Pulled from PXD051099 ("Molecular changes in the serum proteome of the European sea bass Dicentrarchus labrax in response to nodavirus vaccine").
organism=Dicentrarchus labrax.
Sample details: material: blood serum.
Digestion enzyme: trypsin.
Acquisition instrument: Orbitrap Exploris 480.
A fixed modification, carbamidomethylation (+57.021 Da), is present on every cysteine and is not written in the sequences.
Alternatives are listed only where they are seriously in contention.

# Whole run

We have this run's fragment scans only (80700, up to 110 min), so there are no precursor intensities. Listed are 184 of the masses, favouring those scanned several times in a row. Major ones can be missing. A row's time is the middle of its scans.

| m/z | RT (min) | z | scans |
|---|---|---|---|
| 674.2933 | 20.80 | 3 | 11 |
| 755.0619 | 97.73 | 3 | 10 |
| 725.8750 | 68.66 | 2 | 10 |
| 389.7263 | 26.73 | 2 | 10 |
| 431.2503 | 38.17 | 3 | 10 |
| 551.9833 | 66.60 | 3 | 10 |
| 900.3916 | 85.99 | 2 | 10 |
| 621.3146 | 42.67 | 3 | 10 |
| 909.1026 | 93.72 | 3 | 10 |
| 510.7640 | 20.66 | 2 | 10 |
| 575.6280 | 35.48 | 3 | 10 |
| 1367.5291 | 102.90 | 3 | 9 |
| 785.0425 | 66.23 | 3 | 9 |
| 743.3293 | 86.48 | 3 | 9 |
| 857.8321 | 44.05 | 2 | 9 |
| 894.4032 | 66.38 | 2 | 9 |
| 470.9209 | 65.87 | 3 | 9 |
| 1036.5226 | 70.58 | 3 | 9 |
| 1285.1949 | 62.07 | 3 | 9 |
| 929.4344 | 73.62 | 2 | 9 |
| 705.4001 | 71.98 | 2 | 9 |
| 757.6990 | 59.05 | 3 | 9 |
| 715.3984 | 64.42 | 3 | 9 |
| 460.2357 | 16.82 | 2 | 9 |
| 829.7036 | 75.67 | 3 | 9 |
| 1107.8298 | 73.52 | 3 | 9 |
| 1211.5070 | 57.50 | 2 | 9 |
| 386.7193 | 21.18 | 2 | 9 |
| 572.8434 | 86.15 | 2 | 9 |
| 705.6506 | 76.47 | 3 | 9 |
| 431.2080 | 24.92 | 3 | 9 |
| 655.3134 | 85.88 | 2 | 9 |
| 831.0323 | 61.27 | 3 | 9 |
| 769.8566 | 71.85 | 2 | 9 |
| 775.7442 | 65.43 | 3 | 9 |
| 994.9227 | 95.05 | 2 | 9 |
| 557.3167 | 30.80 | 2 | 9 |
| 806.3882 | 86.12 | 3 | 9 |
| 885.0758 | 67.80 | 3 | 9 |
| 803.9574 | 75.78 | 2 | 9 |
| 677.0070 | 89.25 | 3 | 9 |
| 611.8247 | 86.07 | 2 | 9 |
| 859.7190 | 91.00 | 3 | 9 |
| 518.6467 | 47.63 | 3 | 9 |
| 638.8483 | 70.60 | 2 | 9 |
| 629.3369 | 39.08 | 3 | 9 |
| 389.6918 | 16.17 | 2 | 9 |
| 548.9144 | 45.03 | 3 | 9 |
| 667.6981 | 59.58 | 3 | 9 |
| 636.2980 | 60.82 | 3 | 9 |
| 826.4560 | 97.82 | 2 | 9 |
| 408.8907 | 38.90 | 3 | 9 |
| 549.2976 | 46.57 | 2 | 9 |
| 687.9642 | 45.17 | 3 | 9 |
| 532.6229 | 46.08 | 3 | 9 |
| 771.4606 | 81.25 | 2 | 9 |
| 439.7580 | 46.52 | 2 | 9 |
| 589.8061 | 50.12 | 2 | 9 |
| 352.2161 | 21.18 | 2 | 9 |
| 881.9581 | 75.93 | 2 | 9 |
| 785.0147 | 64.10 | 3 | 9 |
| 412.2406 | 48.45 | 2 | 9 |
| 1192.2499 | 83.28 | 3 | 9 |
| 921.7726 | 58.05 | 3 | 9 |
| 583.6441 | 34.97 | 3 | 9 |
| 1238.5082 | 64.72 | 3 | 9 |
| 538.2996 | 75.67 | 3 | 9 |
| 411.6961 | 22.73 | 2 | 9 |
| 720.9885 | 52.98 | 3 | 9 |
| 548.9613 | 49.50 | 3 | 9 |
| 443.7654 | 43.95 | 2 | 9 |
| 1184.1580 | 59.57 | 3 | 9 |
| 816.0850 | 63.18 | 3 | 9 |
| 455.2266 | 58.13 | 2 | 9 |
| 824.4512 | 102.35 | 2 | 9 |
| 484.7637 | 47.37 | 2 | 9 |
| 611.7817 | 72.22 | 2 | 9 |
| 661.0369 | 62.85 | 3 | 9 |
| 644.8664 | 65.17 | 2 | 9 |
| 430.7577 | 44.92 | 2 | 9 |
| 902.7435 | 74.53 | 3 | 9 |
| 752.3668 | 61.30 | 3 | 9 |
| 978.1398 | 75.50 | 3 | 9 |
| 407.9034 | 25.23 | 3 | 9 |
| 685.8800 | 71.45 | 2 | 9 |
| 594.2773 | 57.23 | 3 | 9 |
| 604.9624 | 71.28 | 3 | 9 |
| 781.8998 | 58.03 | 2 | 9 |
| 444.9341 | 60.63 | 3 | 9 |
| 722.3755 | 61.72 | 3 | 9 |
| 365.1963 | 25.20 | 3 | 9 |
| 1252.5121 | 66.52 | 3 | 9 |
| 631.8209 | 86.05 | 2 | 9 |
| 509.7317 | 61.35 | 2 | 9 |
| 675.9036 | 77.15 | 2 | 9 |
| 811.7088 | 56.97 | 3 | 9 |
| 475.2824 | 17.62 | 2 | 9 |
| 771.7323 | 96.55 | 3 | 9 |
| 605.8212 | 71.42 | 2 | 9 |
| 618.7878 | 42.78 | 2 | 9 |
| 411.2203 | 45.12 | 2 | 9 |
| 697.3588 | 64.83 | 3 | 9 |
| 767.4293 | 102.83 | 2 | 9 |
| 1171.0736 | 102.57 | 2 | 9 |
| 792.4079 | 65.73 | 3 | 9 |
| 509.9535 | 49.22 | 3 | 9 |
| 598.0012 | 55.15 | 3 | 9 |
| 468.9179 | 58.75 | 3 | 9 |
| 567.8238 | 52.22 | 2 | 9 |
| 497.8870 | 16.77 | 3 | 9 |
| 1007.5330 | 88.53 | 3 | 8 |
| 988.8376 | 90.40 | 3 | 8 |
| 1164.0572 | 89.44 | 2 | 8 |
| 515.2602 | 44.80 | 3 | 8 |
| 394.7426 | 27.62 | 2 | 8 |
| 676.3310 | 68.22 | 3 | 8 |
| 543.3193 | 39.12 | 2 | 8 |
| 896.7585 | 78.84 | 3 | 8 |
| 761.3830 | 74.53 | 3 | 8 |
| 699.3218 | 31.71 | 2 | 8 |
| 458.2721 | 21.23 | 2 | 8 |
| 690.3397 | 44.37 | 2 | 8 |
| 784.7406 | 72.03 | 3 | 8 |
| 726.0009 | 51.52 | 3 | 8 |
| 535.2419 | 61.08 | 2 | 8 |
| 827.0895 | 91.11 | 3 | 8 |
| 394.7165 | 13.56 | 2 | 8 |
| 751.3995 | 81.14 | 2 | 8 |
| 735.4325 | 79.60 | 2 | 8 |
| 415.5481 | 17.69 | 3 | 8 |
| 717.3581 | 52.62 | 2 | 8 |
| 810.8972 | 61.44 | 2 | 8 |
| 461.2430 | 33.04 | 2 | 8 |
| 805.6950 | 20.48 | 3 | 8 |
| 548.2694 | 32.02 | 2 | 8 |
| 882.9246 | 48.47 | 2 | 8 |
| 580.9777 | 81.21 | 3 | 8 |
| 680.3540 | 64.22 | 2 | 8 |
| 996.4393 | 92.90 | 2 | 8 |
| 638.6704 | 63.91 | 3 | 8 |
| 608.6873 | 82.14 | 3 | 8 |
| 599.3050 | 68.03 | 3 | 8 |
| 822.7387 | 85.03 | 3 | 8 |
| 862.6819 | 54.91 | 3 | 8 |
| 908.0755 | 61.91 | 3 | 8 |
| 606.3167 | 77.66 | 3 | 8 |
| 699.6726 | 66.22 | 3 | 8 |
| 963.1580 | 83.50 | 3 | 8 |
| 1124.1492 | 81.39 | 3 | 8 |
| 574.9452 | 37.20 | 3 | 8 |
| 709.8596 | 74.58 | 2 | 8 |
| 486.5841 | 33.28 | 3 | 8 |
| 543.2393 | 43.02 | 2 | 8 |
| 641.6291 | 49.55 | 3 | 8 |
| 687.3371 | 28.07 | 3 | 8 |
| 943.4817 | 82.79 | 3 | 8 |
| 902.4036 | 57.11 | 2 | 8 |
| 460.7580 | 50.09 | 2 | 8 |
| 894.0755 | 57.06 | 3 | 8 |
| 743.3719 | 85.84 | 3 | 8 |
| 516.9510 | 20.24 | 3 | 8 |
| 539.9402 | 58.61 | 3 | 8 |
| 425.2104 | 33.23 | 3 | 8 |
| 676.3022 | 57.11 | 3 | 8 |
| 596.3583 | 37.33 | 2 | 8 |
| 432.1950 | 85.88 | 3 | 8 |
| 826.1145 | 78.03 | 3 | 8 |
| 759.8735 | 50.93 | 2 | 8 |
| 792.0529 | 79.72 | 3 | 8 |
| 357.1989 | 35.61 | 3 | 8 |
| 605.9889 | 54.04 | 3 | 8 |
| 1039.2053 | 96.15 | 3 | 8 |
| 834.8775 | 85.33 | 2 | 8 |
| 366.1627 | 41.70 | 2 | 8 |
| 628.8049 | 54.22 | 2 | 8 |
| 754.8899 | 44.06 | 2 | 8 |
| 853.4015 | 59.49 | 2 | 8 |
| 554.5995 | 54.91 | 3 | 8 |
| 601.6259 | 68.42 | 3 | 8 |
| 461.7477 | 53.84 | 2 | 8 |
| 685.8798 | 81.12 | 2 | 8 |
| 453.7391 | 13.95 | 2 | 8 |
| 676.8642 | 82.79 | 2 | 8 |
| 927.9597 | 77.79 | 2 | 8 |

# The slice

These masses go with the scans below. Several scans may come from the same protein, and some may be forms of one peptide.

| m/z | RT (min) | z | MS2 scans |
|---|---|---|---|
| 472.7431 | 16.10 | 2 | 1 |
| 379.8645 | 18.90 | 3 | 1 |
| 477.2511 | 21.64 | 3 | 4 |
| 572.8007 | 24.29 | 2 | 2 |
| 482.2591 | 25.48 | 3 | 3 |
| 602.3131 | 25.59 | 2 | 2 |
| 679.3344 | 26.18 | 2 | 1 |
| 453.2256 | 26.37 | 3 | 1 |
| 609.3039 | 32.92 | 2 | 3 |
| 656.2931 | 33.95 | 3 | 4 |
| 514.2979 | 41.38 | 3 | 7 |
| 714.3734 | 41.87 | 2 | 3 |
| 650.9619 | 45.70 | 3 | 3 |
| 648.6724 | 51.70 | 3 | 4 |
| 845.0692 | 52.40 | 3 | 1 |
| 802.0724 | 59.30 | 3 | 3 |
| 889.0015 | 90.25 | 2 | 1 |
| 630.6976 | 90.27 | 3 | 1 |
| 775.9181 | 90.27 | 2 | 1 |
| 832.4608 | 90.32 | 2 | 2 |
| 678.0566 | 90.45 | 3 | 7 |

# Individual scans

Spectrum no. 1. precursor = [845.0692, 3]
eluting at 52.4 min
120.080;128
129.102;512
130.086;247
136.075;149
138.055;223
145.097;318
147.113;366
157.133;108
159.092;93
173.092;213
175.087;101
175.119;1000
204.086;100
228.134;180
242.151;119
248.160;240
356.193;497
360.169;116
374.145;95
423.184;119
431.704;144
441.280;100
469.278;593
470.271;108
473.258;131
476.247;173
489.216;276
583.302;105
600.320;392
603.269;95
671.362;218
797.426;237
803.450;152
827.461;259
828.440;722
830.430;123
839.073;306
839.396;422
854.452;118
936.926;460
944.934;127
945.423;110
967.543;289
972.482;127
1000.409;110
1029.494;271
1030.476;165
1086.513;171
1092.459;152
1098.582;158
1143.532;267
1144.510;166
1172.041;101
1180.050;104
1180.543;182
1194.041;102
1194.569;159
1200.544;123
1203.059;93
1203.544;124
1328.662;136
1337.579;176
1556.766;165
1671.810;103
Annotation:
147.113  y1+
248.160  y2+
476.247  y4+
431.704  y7++
489.216  y8++
1092.459  y9+
603.269  y10++
797.426  b7+
854.452  b8+
967.543  b9+
1098.582  b10+
600.320  b11++
1328.662  b12+
1556.766  b14+
1671.810  b15+
1029.494  b18++
1086.513  b19++
1143.532  b20++
1194.041  b21++
129.102  y1-H2O+
130.086  y1-NH3+
173.092  y3-NH3++
423.184  y7-NH3++
157.133  a2+
839.073  precursor-H2O+++
839.396  precursor-NH3+++
356.193  internal-LQN
Shortlist: {"ALQNRVDGLMTEIDDRDDNNTK": 0.99}
From: B30.2/SPRY domain-containing protein (si:ch211-14a17.10, A0A8P4GA14)

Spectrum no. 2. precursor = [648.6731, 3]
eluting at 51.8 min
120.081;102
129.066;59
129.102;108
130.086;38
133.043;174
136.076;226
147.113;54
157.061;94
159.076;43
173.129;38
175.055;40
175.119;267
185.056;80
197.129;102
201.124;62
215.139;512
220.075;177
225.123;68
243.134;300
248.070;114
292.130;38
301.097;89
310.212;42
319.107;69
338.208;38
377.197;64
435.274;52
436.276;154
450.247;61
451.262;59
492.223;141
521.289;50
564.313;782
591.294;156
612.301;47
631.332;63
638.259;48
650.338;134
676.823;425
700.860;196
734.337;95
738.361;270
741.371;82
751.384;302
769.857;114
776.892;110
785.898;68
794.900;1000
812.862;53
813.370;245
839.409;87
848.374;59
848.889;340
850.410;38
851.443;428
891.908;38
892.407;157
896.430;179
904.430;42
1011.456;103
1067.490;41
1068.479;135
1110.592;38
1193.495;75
Annotation:
175.119  y1+
451.262  y7++
564.313  y9++
650.338  y11++
700.860  y12++
751.384  y13++
794.900  y14++
851.443  y15++
243.134  b2+
1110.592  y9-NH3+
785.898  y14-H2O++
225.123  b2-H2O+
338.208  b3-H2O+
896.430  b9-H2O+
591.294  b11-H2O++
215.139  a2+
159.076  internal-TG
173.129  internal-IS-CO
201.124  internal-IS
Shortlist: {"ELISTTGDPERISELQR": 0.99}
From: B30.2/SPRY domain-containing protein (si:ch211-14a17.10, A0A8P4GA14)
Probable second peptide in the scan: CSASADERYYGYAGAFR [z=3] - b2+ 248.070, b3+ 319.107, y4+ 450.247, y7+ 741.371, y8+ 904.430, y9+ 1067.490

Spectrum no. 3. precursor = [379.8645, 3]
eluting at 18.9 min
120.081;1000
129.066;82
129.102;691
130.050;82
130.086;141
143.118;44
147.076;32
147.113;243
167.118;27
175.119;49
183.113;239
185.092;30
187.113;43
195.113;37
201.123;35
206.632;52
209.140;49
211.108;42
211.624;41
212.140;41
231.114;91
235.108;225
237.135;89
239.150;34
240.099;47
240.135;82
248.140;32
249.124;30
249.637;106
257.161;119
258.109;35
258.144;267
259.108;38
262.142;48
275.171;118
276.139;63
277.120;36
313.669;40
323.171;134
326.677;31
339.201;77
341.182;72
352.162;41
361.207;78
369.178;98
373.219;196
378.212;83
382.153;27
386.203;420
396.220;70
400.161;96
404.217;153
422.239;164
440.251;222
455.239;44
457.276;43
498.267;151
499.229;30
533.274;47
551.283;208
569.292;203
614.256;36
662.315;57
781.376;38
Annotation:
147.113  y1+
275.171  y2+
404.217  y3+
551.283  y4+
781.376  y6+
455.239  y7++
129.102  y1-H2O+
130.086  y1-NH3+
257.161  y2-H2O+
258.144  y2-NH3+
386.203  y3-H2O+
533.274  y4-H2O+
662.315  y5-H2O+
211.108  b2-H2O+
339.201  b3-H2O+
440.251  b4-H2O+
569.292  b5-H2O+
201.123  a2+
240.099  internal-EQ-H2O
249.124  internal-EF-CO
258.109  internal-EQ
259.108  internal-EF-H2O
277.120  internal-EF
120.081  imm(F)
Shortlist: {"EVKTEFEQK": 0.99}
From: B30.2/SPRY domain-containing protein (si:ch211-14a17.10, A0A8P4GA14)

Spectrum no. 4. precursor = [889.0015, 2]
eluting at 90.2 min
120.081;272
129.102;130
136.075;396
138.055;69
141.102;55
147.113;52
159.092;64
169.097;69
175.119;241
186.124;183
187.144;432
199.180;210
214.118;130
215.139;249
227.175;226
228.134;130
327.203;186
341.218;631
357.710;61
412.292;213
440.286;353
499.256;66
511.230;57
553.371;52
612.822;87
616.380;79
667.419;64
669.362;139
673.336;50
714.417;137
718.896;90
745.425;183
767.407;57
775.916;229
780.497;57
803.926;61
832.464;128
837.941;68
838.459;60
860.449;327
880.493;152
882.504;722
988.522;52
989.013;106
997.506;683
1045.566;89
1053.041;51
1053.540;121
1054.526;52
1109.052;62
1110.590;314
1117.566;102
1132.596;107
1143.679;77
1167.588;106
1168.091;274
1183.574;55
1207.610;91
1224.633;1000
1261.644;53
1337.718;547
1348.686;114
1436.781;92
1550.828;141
Annotation:
175.119  y1+
616.380  y5+
745.425  y6+
860.449  y7+
997.506  y8+
499.256  y8++
1110.590  y9+
1224.633  y10+
612.822  y10++
1337.718  y11+
669.362  y11++
1436.781  y12+
718.896  y12++
1550.828  y13+
775.916  y13++
832.464  y14++
227.175  b2+
341.218  b3+
440.286  b4+
553.371  b5+
667.419  b6+
780.497  b7+
1207.610  y10-NH3+
767.407  y13-NH3++
199.180  a2+
412.292  a4+
880.493  precursor-NH3++
186.124  internal-NV-CO
187.144  internal-TL-CO
214.118  internal-NV
215.139  internal-TL
228.134  internal-LN
327.203  internal-LNV
Shortlist: {"ILNVINLHDELNTLR": 0.99}
From: B30.2/SPRY domain-containing protein (si:ch211-14a17.10, A0A8P4GA14)

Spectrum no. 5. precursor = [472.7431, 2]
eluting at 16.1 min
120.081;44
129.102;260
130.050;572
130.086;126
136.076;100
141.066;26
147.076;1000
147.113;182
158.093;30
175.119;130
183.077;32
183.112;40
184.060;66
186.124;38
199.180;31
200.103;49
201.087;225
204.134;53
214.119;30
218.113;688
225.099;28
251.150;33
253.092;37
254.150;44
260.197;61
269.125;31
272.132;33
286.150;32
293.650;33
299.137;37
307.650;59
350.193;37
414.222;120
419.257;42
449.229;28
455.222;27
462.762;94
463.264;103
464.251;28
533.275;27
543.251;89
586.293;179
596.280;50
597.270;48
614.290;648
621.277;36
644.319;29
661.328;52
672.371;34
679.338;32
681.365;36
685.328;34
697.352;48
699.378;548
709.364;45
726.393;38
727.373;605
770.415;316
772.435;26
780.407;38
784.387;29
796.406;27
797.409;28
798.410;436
Annotation:
147.076  y1+
218.113  y2+
286.150  b2+
543.251  b4+
272.132  b4++
614.290  b5+
307.650  b5++
727.373  b6+
798.410  b7+
130.050  y1-NH3+
200.103  y2-H2O+
201.087  y2-NH3+
269.125  b2-NH3+
596.280  b5-H2O+
299.137  b5-NH3++
709.364  b6-H2O+
780.407  b7-H2O+
586.293  a5+
699.378  a6+
770.415  a7+
Shortlist: {"EREQAIAQ": 0.95}
From: B30.2/SPRY domain-containing protein (si:ch211-14a17.10, A0A8P4GA14)

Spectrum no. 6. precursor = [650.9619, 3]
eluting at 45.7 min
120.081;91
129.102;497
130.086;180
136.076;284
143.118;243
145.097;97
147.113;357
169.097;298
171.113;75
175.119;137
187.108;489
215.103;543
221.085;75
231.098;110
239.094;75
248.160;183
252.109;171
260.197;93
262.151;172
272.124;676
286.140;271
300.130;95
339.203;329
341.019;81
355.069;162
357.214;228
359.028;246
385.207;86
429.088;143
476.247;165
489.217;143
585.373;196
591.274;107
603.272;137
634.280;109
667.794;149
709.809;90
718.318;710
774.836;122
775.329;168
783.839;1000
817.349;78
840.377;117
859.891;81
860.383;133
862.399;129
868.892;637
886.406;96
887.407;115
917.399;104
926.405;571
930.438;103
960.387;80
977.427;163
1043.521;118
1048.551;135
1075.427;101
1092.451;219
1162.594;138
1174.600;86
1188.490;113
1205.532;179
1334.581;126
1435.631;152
Against scan 1, the neutral mass is about 582.32 Da lighter. The peaks in common include that scan's y1+, y2+, y4+, y8++, y9+ and y10++. Shifted by that mass: that scan's b7+ to 215.103 (b2+ here), b8+ to 272.124 (b3+ here).
Annotation:
147.113  y1+
248.160  y2+
476.247  y4+
591.274  y5+
862.399  y7+
977.427  y8+
489.217  y8++
1092.451  y9+
1205.532  y10+
603.272  y10++
1334.581  y11+
667.794  y11++
1435.631  y12+
718.318  y12++
783.839  y13++
840.377  y14++
868.892  y15++
926.405  y16++
215.103  b2+
272.124  b3+
385.207  b4+
129.102  y1-H2O+
130.086  y1-NH3+
1075.427  y9-NH3+
709.809  y12-NH3++
774.836  y13-H2O++
775.329  y13-NH3++
859.891  y15-H2O++
860.383  y15-NH3++
917.399  y16-H2O++
187.108  a2+
357.214  a4+
143.118  internal-GL-CO
171.113  internal-GL
231.098  internal-TE
286.140  internal-DGL
Shortlist: {"VDGLMTEIDDRDDNNTK": 0.99}
From: B30.2/SPRY domain-containing protein (si:ch211-14a17.10, A0A8P4GA14)

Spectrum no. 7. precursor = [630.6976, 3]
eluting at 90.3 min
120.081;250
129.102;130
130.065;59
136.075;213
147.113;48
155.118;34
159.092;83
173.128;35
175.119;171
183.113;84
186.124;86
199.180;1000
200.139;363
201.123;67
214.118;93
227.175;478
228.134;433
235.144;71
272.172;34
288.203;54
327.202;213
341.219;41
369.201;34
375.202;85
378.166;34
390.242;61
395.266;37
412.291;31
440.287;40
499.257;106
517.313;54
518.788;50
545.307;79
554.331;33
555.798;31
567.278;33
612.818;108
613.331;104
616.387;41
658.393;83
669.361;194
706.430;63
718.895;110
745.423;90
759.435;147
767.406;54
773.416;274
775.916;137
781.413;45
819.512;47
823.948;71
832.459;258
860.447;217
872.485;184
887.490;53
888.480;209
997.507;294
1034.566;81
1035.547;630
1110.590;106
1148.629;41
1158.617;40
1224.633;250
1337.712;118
Compared with scan 4, the neutral mass is about 113.08 Da heavier. Recurring here: that scan's y9+, y10+, y10++, y11+, y11++, y12++, y13++ and y14++.
Annotation:
175.119  y1+
288.203  y2+
745.423  y6+
860.447  y7+
997.507  y8+
499.257  y8++
1110.590  y9+
555.798  y9++
1224.633  y10+
612.818  y10++
1337.712  y11+
669.361  y11++
718.895  y12++
775.916  y13++
832.459  y14++
227.175  b2+
186.124  y3-H2O++
767.406  y13-NH3++
823.948  y14-NH3++
199.180  a2+
200.139  internal-LN-CO
214.118  internal-NV
228.134  internal-LN
327.202  internal-LNV
341.219  internal-ILN
440.287  internal-ILNV
Shortlist: {"LILNVINLHDELNTLR": 0.99}
From: B30.2/SPRY domain-containing protein (si:ch211-14a17.10, A0A8P4GA14)

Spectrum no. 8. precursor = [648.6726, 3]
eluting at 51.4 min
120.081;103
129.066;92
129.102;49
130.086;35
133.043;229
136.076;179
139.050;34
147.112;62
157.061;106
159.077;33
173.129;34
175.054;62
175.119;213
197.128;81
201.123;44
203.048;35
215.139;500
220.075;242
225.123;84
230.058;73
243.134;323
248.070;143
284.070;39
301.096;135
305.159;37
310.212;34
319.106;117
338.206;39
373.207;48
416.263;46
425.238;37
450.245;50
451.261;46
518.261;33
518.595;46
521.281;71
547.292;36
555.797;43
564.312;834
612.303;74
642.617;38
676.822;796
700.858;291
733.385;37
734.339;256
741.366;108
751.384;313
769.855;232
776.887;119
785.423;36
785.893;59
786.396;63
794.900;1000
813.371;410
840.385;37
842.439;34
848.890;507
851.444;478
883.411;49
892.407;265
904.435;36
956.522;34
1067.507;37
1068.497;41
Same precursor as scan 2 and at about the same time. Recurring here: that scan's b2+, y1+, y7++, y9++, y12++, y13++, y14++ and y15++.
Annotation:
175.119  y1+
416.263  y3+
451.261  y7++
564.312  y9++
700.858  y12++
751.384  y13++
794.900  y14++
851.444  y15++
243.134  b2+
555.797  y9-NH3++
785.893  y14-H2O++
786.396  y14-NH3++
842.439  y15-H2O++
225.123  b2-H2O+
338.206  b3-H2O+
425.238  b4-H2O+
215.139  a2+
159.077  internal-TG
173.129  internal-IS-CO
201.123  internal-IS
Shortlist: {"ELISTTGDPERISELQR": 0.99}
From: B30.2/SPRY domain-containing protein (si:ch211-14a17.10, A0A8P4GA14)
Probable second peptide in the scan: CSASADERYYGYAGAFR [z=3] - b2+ 248.070, b3+ 319.106, y4+ 450.245, y5+ 521.281, y7+ 741.366, y8+ 904.435

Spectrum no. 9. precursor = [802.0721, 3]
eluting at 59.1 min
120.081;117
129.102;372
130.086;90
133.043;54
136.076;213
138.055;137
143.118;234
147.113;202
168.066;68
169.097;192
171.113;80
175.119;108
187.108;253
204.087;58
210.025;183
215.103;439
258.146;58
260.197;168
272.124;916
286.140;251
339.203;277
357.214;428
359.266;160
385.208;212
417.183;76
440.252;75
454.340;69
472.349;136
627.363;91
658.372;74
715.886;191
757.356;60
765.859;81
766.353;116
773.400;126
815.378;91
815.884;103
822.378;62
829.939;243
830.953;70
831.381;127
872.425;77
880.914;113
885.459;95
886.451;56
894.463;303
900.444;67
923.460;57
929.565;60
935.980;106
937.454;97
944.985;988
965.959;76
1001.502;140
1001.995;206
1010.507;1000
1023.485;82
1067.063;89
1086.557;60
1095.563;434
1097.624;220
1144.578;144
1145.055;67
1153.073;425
Relative to scan 6, this peptide measures about 453.33 Da heavier. The peaks in common include scan 6's b2+, b3+, b4+ and y1+. Moved by the same mass, divided by the ion's charge: that scan's y8++ to 715.886 (y12++ here), y10++ to 829.939 (y14++ here), y11++ to 894.463 (y15++ here), y12++ to 944.985 (y16++ here), y13++ to 1010.507 (y17++ here).
Annotation:
147.113  y1+
260.197  y2+
359.266  y3+
472.349  y4+
658.372  y11++
715.886  y12++
773.400  y13++
829.939  y14++
894.463  y15++
944.985  y16++
1010.507  y17++
1095.563  y19++
1153.073  y20++
215.103  b2+
272.124  b3+
385.208  b4+
1023.485  b18++
129.102  y1-H2O+
130.086  y1-NH3+
454.340  y4-H2O+
885.459  y15-H2O++
935.980  y16-H2O++
1001.502  y17-H2O++
1001.995  y17-NH3++
1086.557  y19-H2O++
187.108  a2+
357.214  a4+
143.118  internal-GL-CO
171.113  internal-GL
286.140  internal-DGL
417.183  internal-DGLM
Shortlist: {"VDGLMTEIDDRDDNNTKLVLK": 0.99}
From: B30.2/SPRY domain-containing protein (si:ch211-14a17.10, A0A8P4GA14)

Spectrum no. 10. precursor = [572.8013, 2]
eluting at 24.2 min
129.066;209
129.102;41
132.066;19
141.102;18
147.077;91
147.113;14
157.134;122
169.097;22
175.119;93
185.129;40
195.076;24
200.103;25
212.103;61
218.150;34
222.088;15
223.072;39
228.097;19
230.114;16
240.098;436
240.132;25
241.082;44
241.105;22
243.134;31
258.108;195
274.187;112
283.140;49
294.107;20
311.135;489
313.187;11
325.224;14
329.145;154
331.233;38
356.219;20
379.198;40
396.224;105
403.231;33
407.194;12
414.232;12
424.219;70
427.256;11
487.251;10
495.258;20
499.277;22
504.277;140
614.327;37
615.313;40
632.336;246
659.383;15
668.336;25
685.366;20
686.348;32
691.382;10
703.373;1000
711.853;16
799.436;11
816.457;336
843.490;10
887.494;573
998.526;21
Annotation:
175.119  y1+
274.187  y2+
403.231  y3+
504.277  y4+
632.336  y5+
703.373  y6+
816.457  y7+
887.494  y8+
258.108  b2+
329.145  b3+
487.251  y4-NH3+
614.327  y5-H2O+
615.313  y5-NH3+
685.366  y6-H2O+
686.348  y6-NH3+
799.436  y7-NH3+
998.526  y9-NH3+
499.277  y9-H2O++
240.098  b2-H2O+
241.082  b2-NH3+
311.135  b3-H2O+
424.219  b4-H2O+
495.258  b5-H2O+
230.114  a2+
157.134  internal-AI-CO
185.129  internal-AI
200.103  internal-QA
313.187  internal-QAI
414.232  internal-IAQT
Shortlist: {"EQAIAQTEVR": 0.99}
From: B30.2/SPRY domain-containing protein (si:ch211-14a17.10, A0A8P4GA14)

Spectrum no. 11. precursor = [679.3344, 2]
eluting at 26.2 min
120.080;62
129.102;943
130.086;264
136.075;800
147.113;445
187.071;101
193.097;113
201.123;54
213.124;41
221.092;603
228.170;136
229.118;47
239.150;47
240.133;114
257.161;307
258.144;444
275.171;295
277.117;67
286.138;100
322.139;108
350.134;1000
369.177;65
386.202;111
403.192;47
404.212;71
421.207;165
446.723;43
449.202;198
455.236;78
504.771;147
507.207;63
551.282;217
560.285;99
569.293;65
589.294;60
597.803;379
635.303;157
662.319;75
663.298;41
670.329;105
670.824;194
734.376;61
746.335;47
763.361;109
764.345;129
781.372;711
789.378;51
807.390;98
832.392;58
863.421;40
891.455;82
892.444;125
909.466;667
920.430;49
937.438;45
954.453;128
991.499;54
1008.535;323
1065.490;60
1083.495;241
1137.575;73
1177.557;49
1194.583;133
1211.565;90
Compared with scan 3, this peptide measures about 220.08 Da heavier. The peaks in common include that scan's y1+, y2+, y3+, y4+, y6+ and y7++.
Annotation:
147.113  y1+
275.171  y2+
404.212  y3+
551.282  y4+
781.372  y6+
909.466  y7+
455.236  y7++
1008.535  y8+
504.771  y8++
1137.575  y9+
569.293  y9++
597.803  y10++
221.092  b2+
350.134  b3+
449.202  b4+
807.390  b7+
954.453  b8+
1083.495  b9+
1211.565  b10+
129.102  y1-H2O+
130.086  y1-NH3+
257.161  y2-H2O+
258.144  y2-NH3+
386.202  y3-H2O+
662.319  y5-H2O+
663.298  y5-NH3+
763.361  y6-H2O+
764.345  y6-NH3+
891.455  y7-H2O+
892.444  y7-NH3+
446.723  y7-NH3++
560.285  y9-H2O++
589.294  y10-NH3++
789.378  b7-H2O+
1065.490  b9-H2O+
193.097  a2+
322.139  a3+
421.207  a4+
670.329  precursor-H2O++
670.824  precursor-NH3++
187.071  internal-GE
201.123  internal-EV-CO
228.170  internal-VK
229.118  internal-EV
277.117  internal-EF
286.138  internal-GEV
507.207  internal-TEFE
120.080  imm(F)
136.075  imm(Y)
Shortlist: {"YGEVKTEFEQK": 0.99}
From: B30.2/SPRY domain-containing protein (si:ch211-14a17.10, A0A8P4GA14)

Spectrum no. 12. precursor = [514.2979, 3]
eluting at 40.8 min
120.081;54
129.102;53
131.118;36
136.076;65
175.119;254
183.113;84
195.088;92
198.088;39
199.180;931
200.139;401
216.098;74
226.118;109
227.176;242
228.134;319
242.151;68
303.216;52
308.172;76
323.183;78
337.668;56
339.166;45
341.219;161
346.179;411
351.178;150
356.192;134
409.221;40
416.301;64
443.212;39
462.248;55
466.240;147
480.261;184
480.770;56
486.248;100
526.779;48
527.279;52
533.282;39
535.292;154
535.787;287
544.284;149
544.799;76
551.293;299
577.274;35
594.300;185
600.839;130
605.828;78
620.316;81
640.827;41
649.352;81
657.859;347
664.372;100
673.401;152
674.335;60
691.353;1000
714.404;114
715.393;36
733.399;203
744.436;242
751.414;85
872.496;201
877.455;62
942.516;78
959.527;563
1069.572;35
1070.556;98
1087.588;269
Annotation:
175.119  y1+
303.216  y2+
416.301  y3+
673.401  y5+
744.436  y6+
872.496  y7+
959.527  y8+
1087.588  y9+
600.839  y10++
657.859  y11++
714.404  y12++
227.176  b2+
341.219  b3+
200.139  y3-NH3++
1069.572  y9-H2O+
1070.556  y9-NH3+
535.292  y9-H2O++
535.787  y9-NH3++
649.352  y11-NH3++
199.180  a2+
198.088  internal-QS-H2O
216.098  internal-QS
228.134  internal-IN
242.151  internal-LQ
356.192  internal-NLQ
Shortlist: {"IINLQSQAEQLKR": 0.99}
From: B30.2/SPRY domain-containing protein (si:ch211-14a17.10, A0A8P4GA14)
Probable second peptide in the scan: GHITAALSVPQYQR [z=3] - b2+ 195.088, b3+ 308.172, b4+ 409.221, y3+ 466.240, b5+ 480.261, b6+ 551.293, y4+ 594.300, y5+ 691.353, b8+ 751.414, y7+ 877.455

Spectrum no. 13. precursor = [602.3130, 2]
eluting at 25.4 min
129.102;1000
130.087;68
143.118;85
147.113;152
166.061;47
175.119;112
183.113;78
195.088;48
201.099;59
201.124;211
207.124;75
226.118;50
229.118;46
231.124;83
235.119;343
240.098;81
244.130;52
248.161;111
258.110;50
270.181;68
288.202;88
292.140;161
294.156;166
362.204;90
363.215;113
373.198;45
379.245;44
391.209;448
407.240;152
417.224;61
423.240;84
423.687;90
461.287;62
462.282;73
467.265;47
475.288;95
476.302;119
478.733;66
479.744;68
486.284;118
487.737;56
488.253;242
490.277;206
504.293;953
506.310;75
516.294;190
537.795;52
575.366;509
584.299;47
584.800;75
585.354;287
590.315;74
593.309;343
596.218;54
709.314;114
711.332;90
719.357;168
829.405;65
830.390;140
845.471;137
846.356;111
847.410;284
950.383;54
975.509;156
Annotation:
147.113  y1+
248.161  y2+
362.204  y3+
475.288  y4+
590.315  y5+
719.357  y6+
847.410  y7+
975.509  y8+
537.795  y9++
229.118  b2+
478.733  b8++
129.102  y1-H2O+
130.087  y1-NH3+
829.405  y7-H2O+
830.390  y7-NH3+
479.744  y8-NH3++
467.265  b4-H2O+
711.332  b6-H2O+
201.124  a2+
593.309  precursor-H2O++
Shortlist: {"EVKQEDLNTK": 0.99}
From: B30.2/SPRY domain-containing protein (si:ch211-14a17.10, A0A8P4GA14)

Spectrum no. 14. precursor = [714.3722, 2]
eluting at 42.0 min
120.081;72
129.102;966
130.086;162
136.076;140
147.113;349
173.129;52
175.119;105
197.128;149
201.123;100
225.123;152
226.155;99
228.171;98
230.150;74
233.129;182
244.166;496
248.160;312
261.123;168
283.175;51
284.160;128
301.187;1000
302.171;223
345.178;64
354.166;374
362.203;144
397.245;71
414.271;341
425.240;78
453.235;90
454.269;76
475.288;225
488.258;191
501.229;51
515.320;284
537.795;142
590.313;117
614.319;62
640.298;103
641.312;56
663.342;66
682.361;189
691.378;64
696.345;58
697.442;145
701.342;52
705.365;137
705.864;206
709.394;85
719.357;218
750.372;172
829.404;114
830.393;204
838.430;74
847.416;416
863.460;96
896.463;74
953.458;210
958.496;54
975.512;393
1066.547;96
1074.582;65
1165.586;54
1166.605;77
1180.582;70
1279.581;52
Compared with scan 13, the neutral mass is about 224.12 Da heavier. The peaks in common include that scan's y2+, y3+, y4+, y5+, y6+, y7+, y8+ and y9++. Moved by the same mass: scan 13's b2+ to 453.235 (b4+ here).
Annotation:
147.113  y1+
248.160  y2+
362.203  y3+
475.288  y4+
590.313  y5+
719.357  y6+
847.416  y7+
975.512  y8+
488.258  y8++
1074.582  y9+
537.795  y9++
225.123  b2+
354.166  b3+
453.235  b4+
709.394  b6+
838.430  b7+
953.458  b8+
1066.547  b9+
1180.582  b10+
129.102  y1-H2O+
130.086  y1-NH3+
230.150  y2-H2O+
345.178  y3-NH3+
701.342  y6-H2O+
829.404  y7-H2O+
830.393  y7-NH3+
691.378  b6-H2O+
197.128  a2+
425.240  a4+
705.365  precursor-H2O++
705.864  precursor-NH3++
228.171  internal-VK
501.229  internal-KQED
Shortlist: {"(-17.03)-QLEVKQEDLNTK": 0.99}
From: B30.2/SPRY domain-containing protein (si:ch211-14a17.10, A0A8P4GA14)

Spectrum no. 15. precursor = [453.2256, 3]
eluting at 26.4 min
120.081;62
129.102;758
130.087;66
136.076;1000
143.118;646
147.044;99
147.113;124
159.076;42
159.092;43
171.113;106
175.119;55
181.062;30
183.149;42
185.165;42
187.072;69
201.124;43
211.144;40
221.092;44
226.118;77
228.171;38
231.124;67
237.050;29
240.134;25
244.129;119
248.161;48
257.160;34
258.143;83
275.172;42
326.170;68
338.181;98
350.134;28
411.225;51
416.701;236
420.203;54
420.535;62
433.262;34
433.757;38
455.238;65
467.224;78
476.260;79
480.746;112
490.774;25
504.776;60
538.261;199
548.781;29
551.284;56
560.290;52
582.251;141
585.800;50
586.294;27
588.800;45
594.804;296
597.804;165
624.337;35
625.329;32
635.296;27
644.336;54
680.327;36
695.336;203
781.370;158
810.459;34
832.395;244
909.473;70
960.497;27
The same neutral mass as scan 11, in a different charge state and at about the same time. Shared peaks include that scan's y1+, y2+, y4+, y6+, y7+, y7++, y8++ and y10++.
Annotation:
147.113  y1+
275.172  y2+
551.284  y4+
680.327  y5+
781.370  y6+
909.473  y7+
455.238  y7++
504.776  y8++
597.804  y10++
221.092  b2+
350.134  b3+
129.102  y1-H2O+
130.087  y1-NH3+
257.160  y2-H2O+
258.143  y2-NH3+
560.290  y9-H2O++
588.800  y10-H2O++
120.081  imm(F)
136.076  imm(Y)
Shortlist: {"YGEVKTEFEQK": 0.99}
From: B30.2/SPRY domain-containing protein (si:ch211-14a17.10, A0A8P4GA14)
Probable second peptide in the scan: AVIDKHIDEYR [z=3] - b2+ 171.113, y1+ 175.119, y2+ 338.181, y3+ 467.224, y4+ 582.251, y5+ 695.336, y6+ 832.395, y7+ 960.497

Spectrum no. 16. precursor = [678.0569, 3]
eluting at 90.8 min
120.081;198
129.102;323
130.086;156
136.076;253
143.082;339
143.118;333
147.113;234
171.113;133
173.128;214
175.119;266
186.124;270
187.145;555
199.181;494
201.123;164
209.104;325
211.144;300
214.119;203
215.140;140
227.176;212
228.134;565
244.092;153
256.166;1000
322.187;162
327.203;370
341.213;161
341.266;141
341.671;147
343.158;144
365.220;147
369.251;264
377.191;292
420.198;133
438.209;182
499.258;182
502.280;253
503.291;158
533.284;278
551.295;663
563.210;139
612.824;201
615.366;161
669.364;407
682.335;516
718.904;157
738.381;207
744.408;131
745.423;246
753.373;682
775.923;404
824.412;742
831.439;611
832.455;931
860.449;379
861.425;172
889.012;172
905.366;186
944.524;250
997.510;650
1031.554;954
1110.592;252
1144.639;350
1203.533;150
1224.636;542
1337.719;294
Against scan 7, the neutral mass is about 142.08 Da heavier. Recurring here: that scan's y9+, y10+, y10++, y11+, y11++, y12++, y13++ and y14++. Moved by the same mass: that scan's b2+ to 369.251 (b4+ here).
Annotation:
175.119  y1+
503.291  y4+
745.423  y6+
860.449  y7+
997.510  y8+
499.258  y8++
1110.592  y9+
1224.636  y10+
612.824  y10++
1337.719  y11+
669.364  y11++
718.904  y12++
775.923  y13++
832.455  y14++
889.012  y15++
143.082  b2+
256.166  b3+
369.251  b4+
186.124  y3-H2O++
327.203  internal-LNV
Shortlist: {"AALILNVINLHDELNTLR": 0.99}
From: B30.2/SPRY domain-containing protein (si:ch211-14a17.10, A0A8P4GA14)

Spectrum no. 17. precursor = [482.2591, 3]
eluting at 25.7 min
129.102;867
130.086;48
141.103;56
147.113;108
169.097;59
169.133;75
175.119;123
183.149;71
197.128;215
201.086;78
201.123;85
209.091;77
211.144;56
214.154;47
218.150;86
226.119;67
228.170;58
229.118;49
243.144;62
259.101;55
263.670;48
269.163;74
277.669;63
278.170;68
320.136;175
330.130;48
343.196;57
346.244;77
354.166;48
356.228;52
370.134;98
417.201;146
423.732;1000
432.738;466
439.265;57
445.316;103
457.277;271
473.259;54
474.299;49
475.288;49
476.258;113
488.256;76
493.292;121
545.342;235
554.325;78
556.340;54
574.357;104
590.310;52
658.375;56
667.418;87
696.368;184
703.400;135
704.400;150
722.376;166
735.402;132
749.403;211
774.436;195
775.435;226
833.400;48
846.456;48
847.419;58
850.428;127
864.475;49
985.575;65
Relative to scan 14, this peptide measures about 17.03 Da heavier. Shared peaks include that scan's y1+, y4+, y5+, y7+ and y8++.
Annotation:
147.113  y1+
475.288  y4+
590.310  y5+
847.419  y7+
488.256  y8++
129.102  y1-H2O+
130.086  y1-NH3+
457.277  y4-H2O+
354.166  b3-NH3+
214.154  a2+
343.196  a3+
476.258  precursor-H2O+++
Shortlist: {"QLEVKQEDLNTK": 0.90}
From: B30.2/SPRY domain-containing protein (si:ch211-14a17.10, A0A8P4GA14)
Probable second peptide in the scan: NKITPLAEEVKAK [z=3] - y2+ 218.150, b2+ 243.144, y3+ 346.244, b3+ 356.228, y4+ 445.316, y5+ 574.357, b6+ 667.418, y6+ 703.400, y7+ 774.436

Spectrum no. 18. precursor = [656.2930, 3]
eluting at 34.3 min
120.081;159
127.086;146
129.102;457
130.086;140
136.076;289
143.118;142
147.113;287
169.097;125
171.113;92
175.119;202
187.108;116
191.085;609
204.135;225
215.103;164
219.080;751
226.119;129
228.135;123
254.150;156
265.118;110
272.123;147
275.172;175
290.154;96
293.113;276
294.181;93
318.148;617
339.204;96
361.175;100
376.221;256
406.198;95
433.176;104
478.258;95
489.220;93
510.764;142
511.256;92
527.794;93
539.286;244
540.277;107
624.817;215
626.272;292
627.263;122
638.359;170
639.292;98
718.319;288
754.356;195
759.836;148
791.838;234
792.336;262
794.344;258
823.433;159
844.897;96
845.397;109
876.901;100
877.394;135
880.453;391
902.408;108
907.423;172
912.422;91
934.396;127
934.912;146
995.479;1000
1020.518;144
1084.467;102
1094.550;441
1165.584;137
Compared with scan 6, the neutral mass is about 15.99 Da heavier. Shared peaks include scan 6's b2+, b3+, y1+, y8++ and y12++. Shifted by that mass, divided by the ion's charge: that scan's y13++ to 791.838, y15++ to 876.901, y16++ to 934.396.
Annotation:
147.113  y1+
489.220  y8++
718.319  y12++
791.838  y13++
876.901  y15++
934.396  y16++
215.103  b2+
272.123  b3+
129.102  y1-H2O+
130.086  y1-NH3+
759.836  y13-CH4SO++
902.408  y16-CH4SO++
794.344  b14-H2O++
187.108  a2+
792.336  y13++ isotope
Shortlist: {"VDGLM(+15.99)TEIDDRDDNNTK": 0.90}
From: B30.2/SPRY domain-containing protein (si:ch211-14a17.10, A0A8P4GA14)

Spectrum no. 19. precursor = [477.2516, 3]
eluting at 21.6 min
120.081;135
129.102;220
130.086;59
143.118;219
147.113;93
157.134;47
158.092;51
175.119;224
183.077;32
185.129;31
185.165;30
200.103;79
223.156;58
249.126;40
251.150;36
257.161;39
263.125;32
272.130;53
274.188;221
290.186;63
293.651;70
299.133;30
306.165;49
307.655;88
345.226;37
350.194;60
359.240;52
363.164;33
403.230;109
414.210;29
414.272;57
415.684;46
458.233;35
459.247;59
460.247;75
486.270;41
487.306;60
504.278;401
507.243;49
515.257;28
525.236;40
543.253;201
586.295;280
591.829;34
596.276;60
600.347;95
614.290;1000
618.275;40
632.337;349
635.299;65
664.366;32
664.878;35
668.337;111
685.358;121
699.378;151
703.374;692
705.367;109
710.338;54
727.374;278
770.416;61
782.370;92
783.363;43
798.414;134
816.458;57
Compared with scan 10, the neutral mass is about 285.14 Da heavier. The peaks in common include scan 10's y1+, y2+, y3+, y4+, y5+, y6+ and y7+. Moved by the same mass: that scan's b2+ to 543.253 (b4+ here), b3+ to 614.290 (b5+ here).
Annotation:
175.119  y1+
274.188  y2+
403.230  y3+
504.278  y4+
632.337  y5+
703.374  y6+
816.458  y7+
543.253  b4+
272.130  b4++
614.290  b5+
727.374  b6+
798.414  b7+
158.092  y1-NH3+
257.161  y2-NH3+
486.270  y4-H2O+
685.358  y6-H2O+
263.125  b4-H2O++
596.276  b5-H2O+
299.133  b5-NH3++
515.257  a4+
586.295  a5+
699.378  a6+
770.416  a7+
157.134  internal-AI-CO
185.129  internal-AI
200.103  internal-QA
414.210  internal-REQ
Shortlist: {"EREQAIAQTEVR": 0.99}
From: B30.2/SPRY domain-containing protein (si:ch211-14a17.10, A0A8P4GA14)

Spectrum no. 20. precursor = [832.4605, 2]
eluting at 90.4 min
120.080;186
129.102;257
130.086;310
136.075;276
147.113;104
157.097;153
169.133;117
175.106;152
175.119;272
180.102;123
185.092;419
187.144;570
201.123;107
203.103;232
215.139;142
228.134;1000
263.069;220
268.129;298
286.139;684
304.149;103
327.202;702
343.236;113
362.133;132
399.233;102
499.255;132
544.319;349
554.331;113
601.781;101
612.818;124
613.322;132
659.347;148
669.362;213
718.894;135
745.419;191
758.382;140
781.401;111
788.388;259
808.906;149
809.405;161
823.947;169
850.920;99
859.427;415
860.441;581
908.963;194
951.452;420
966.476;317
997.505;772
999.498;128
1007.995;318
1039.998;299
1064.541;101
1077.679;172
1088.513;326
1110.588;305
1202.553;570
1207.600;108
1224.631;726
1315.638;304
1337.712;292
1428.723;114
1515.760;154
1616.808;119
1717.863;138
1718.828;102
Against scan 4, the neutral mass is about 113.08 Da lighter. Shared peaks include that scan's y8+, y8++, y9+, y10+, y10++, y11+, y11++ and y12++. Shifted by that mass: scan 4's b3+ to 228.134 (b2+ here), b4+ to 327.202 (b3+ here), b6+ to 554.331 (b5+ here).
Annotation:
175.119  y1+
745.419  y6+
860.441  y7+
997.505  y8+
499.255  y8++
1110.588  y9+
1224.631  y10+
612.818  y10++
1337.712  y11+
669.362  y11++
718.894  y12++
228.134  b2+
327.202  b3+
554.331  b5+
1207.600  y10-NH3+
823.947  precursor-NH3++
613.322  y10++ isotope
Shortlist: {"LNVINLHDELNTLR": 0.99}
From: B30.2/SPRY domain-containing protein (si:ch211-14a17.10, A0A8P4GA14)

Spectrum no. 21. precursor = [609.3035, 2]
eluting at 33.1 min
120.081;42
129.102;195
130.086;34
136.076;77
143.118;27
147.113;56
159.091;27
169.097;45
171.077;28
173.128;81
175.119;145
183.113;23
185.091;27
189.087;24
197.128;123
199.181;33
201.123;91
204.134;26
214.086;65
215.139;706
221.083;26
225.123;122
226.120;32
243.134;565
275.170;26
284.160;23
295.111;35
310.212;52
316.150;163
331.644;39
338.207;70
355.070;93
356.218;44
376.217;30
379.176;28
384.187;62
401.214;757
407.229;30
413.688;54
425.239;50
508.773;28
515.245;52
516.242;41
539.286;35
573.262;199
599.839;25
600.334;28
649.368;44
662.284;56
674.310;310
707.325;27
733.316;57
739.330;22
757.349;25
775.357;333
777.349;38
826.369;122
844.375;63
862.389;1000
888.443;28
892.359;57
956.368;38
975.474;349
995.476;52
Annotation:
175.119  y1+
401.214  y3+
516.242  y4+
573.262  y5+
674.310  y6+
775.357  y7+
862.389  y8+
975.474  y9+
243.134  b2+
356.218  b3+
384.187  y3-NH3+
757.349  y7-H2O+
379.176  y7-H2O++
844.375  y8-H2O+
225.123  b2-H2O+
338.207  b3-H2O+
425.239  b4-H2O+
215.139  a2+
171.077  internal-ST-H2O
173.128  internal-IS-CO
183.113  internal-IS-H2O
189.087  internal-ST
201.123  internal-IS
Shortlist: {"ELISTTGDPER": 0.99}
From: B30.2/SPRY domain-containing protein (si:ch211-14a17.10, A0A8P4GA14)
Probable second peptide in the scan: KEADAM(+15.99)AVDGGQVYTAGK [z=3] - y1+ 147.113, y2+ 204.134, y3+ 275.170, y4+ 376.217, b5+ 515.245, y5+ 539.286, b6+ 662.284, b7+ 733.316, y10+ 995.476

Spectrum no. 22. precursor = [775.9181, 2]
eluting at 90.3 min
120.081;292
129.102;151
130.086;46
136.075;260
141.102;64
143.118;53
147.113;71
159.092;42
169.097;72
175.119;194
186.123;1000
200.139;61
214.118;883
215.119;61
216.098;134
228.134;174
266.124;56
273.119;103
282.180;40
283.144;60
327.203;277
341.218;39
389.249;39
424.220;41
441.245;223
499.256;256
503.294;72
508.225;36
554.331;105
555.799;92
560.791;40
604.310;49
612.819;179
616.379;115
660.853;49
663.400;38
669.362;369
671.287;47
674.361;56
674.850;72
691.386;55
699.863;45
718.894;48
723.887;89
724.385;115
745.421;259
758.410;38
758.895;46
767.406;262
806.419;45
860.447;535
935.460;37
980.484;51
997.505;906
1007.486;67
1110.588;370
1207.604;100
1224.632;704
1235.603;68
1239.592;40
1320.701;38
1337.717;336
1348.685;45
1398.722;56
Against scan 20, the neutral mass is about 113.08 Da lighter. Recurring here: that scan's y8+, y8++, y9+, y10+, y10++, y11+, y11++ and y12++. Shifted by that mass: scan 20's b3+ to 214.118 (b2+ here), b5+ to 441.245 (b4+ here).
Annotation:
175.119  y1+
389.249  y3+
503.294  y4+
616.379  y5+
745.421  y6+
860.447  y7+
997.505  y8+
499.256  y8++
1110.588  y9+
555.799  y9++
1224.632  y10+
612.819  y10++
1337.717  y11+
669.362  y11++
718.894  y12++
214.118  b2+
327.203  b3+
441.245  b4+
554.331  b5+
691.386  b6+
806.419  b7+
935.460  b8+
980.484  y8-NH3+
1207.604  y10-NH3+
604.310  y10-NH3++
1320.701  y11-NH3+
660.853  y11-NH3++
424.220  b4-NH3+
674.361  b6-NH3+
186.123  a2+
767.406  precursor-NH3++
200.139  internal-IN-CO
216.098  internal-NT
228.134  internal-IN
341.218  internal-INL
Shortlist: {"NVINLHDELNTLR": 0.99}
From: B30.2/SPRY domain-containing protein (si:ch211-14a17.10, A0A8P4GA14)

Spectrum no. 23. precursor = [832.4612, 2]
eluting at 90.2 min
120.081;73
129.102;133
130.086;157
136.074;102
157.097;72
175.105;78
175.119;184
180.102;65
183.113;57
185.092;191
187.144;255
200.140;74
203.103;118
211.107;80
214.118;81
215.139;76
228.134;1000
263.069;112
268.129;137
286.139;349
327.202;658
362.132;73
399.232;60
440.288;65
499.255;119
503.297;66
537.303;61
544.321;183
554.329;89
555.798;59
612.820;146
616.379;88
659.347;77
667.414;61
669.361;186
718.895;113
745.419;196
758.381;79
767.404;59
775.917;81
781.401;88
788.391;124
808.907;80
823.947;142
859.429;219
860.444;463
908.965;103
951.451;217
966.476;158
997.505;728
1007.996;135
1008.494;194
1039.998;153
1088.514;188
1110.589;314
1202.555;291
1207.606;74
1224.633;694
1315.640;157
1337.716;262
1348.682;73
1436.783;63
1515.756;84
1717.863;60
The same precursor as scan 20 and at about the same time. Recurring here: scan 20's y8+, y8++, y9+, y10+, y10++, y11+, y11++ and y12++.
Annotation:
175.119  y1+
503.297  y4+
616.379  y5+
745.419  y6+
860.444  y7+
997.505  y8+
499.255  y8++
1110.589  y9+
555.798  y9++
1224.633  y10+
612.820  y10++
1337.716  y11+
669.361  y11++
1436.783  y12+
718.895  y12++
775.917  y13++
228.134  b2+
327.202  b3+
440.288  b4+
554.329  b5+
667.414  b6+
1207.606  y10-NH3+
767.404  y13-NH3++
211.107  b2-NH3+
537.303  b5-NH3+
200.140  a2+
823.947  precursor-NH3++
187.144  internal-TL-CO
214.118  internal-NV
215.139  internal-TL
Shortlist: {"LNVINLHDELNTLR": 0.99}
From: B30.2/SPRY domain-containing protein (si:ch211-14a17.10, A0A8P4GA14)

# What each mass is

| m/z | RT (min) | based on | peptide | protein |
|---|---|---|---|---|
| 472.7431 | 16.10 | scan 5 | EREQAIAQ | si:ch211-14a17.10 |
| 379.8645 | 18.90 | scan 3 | EVKTEFEQK | si:ch211-14a17.10 |
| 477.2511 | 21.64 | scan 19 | EREQAIAQTEVR | si:ch211-14a17.10 |
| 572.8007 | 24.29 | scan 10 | EQAIAQTEVR | si:ch211-14a17.10 |
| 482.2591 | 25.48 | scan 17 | QLEVKQEDLNTK | si:ch211-14a17.10 |
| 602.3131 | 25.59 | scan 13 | EVKQEDLNTK | si:ch211-14a17.10 |
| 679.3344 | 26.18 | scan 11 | YGEVKTEFEQK | si:ch211-14a17.10 |
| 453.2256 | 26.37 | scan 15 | YGEVKTEFEQK | si:ch211-14a17.10 |
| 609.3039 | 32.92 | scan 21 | ELISTTGDPER | si:ch211-14a17.10 |
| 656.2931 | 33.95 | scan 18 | VDGLM(+15.99)TEIDDRDDNNTK | si:ch211-14a17.10 |
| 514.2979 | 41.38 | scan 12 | IINLQSQAEQLKR | si:ch211-14a17.10 |
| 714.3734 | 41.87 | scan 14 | (-17.03)-QLEVKQEDLNTK | si:ch211-14a17.10 |
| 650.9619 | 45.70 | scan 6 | VDGLMTEIDDRDDNNTK | si:ch211-14a17.10 |
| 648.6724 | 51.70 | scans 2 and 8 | ELISTTGDPERISELQR | si:ch211-14a17.10 |
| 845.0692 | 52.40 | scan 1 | ALQNRVDGLMTEIDDRDDNNTK | si:ch211-14a17.10 |
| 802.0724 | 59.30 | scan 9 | VDGLMTEIDDRDDNNTKLVLK | si:ch211-14a17.10 |
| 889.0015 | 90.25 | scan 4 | ILNVINLHDELNTLR | si:ch211-14a17.10 |
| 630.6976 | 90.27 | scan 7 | LILNVINLHDELNTLR | si:ch211-14a17.10 |
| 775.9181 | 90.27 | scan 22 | NVINLHDELNTLR | si:ch211-14a17.10 |
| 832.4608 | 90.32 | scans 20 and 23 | LNVINLHDELNTLR | si:ch211-14a17.10 |
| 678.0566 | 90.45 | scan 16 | AALILNVINLHDELNTLR | si:ch211-14a17.10 |

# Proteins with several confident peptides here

- Scans 1, 2, 3, 4, 5, 6, 7, 8, 9, 10, 11, 12, 13, 14, 15, 16, 17, 18, 19, 20, 21, 22 and 23: 18 peptides of B30.2/SPRY domain-containing protein (si:ch211-14a17.10, A0A8P4GA14). These scans cover residues 702-713, 733-743, 755-801 and 843-881 of its 1580 residues.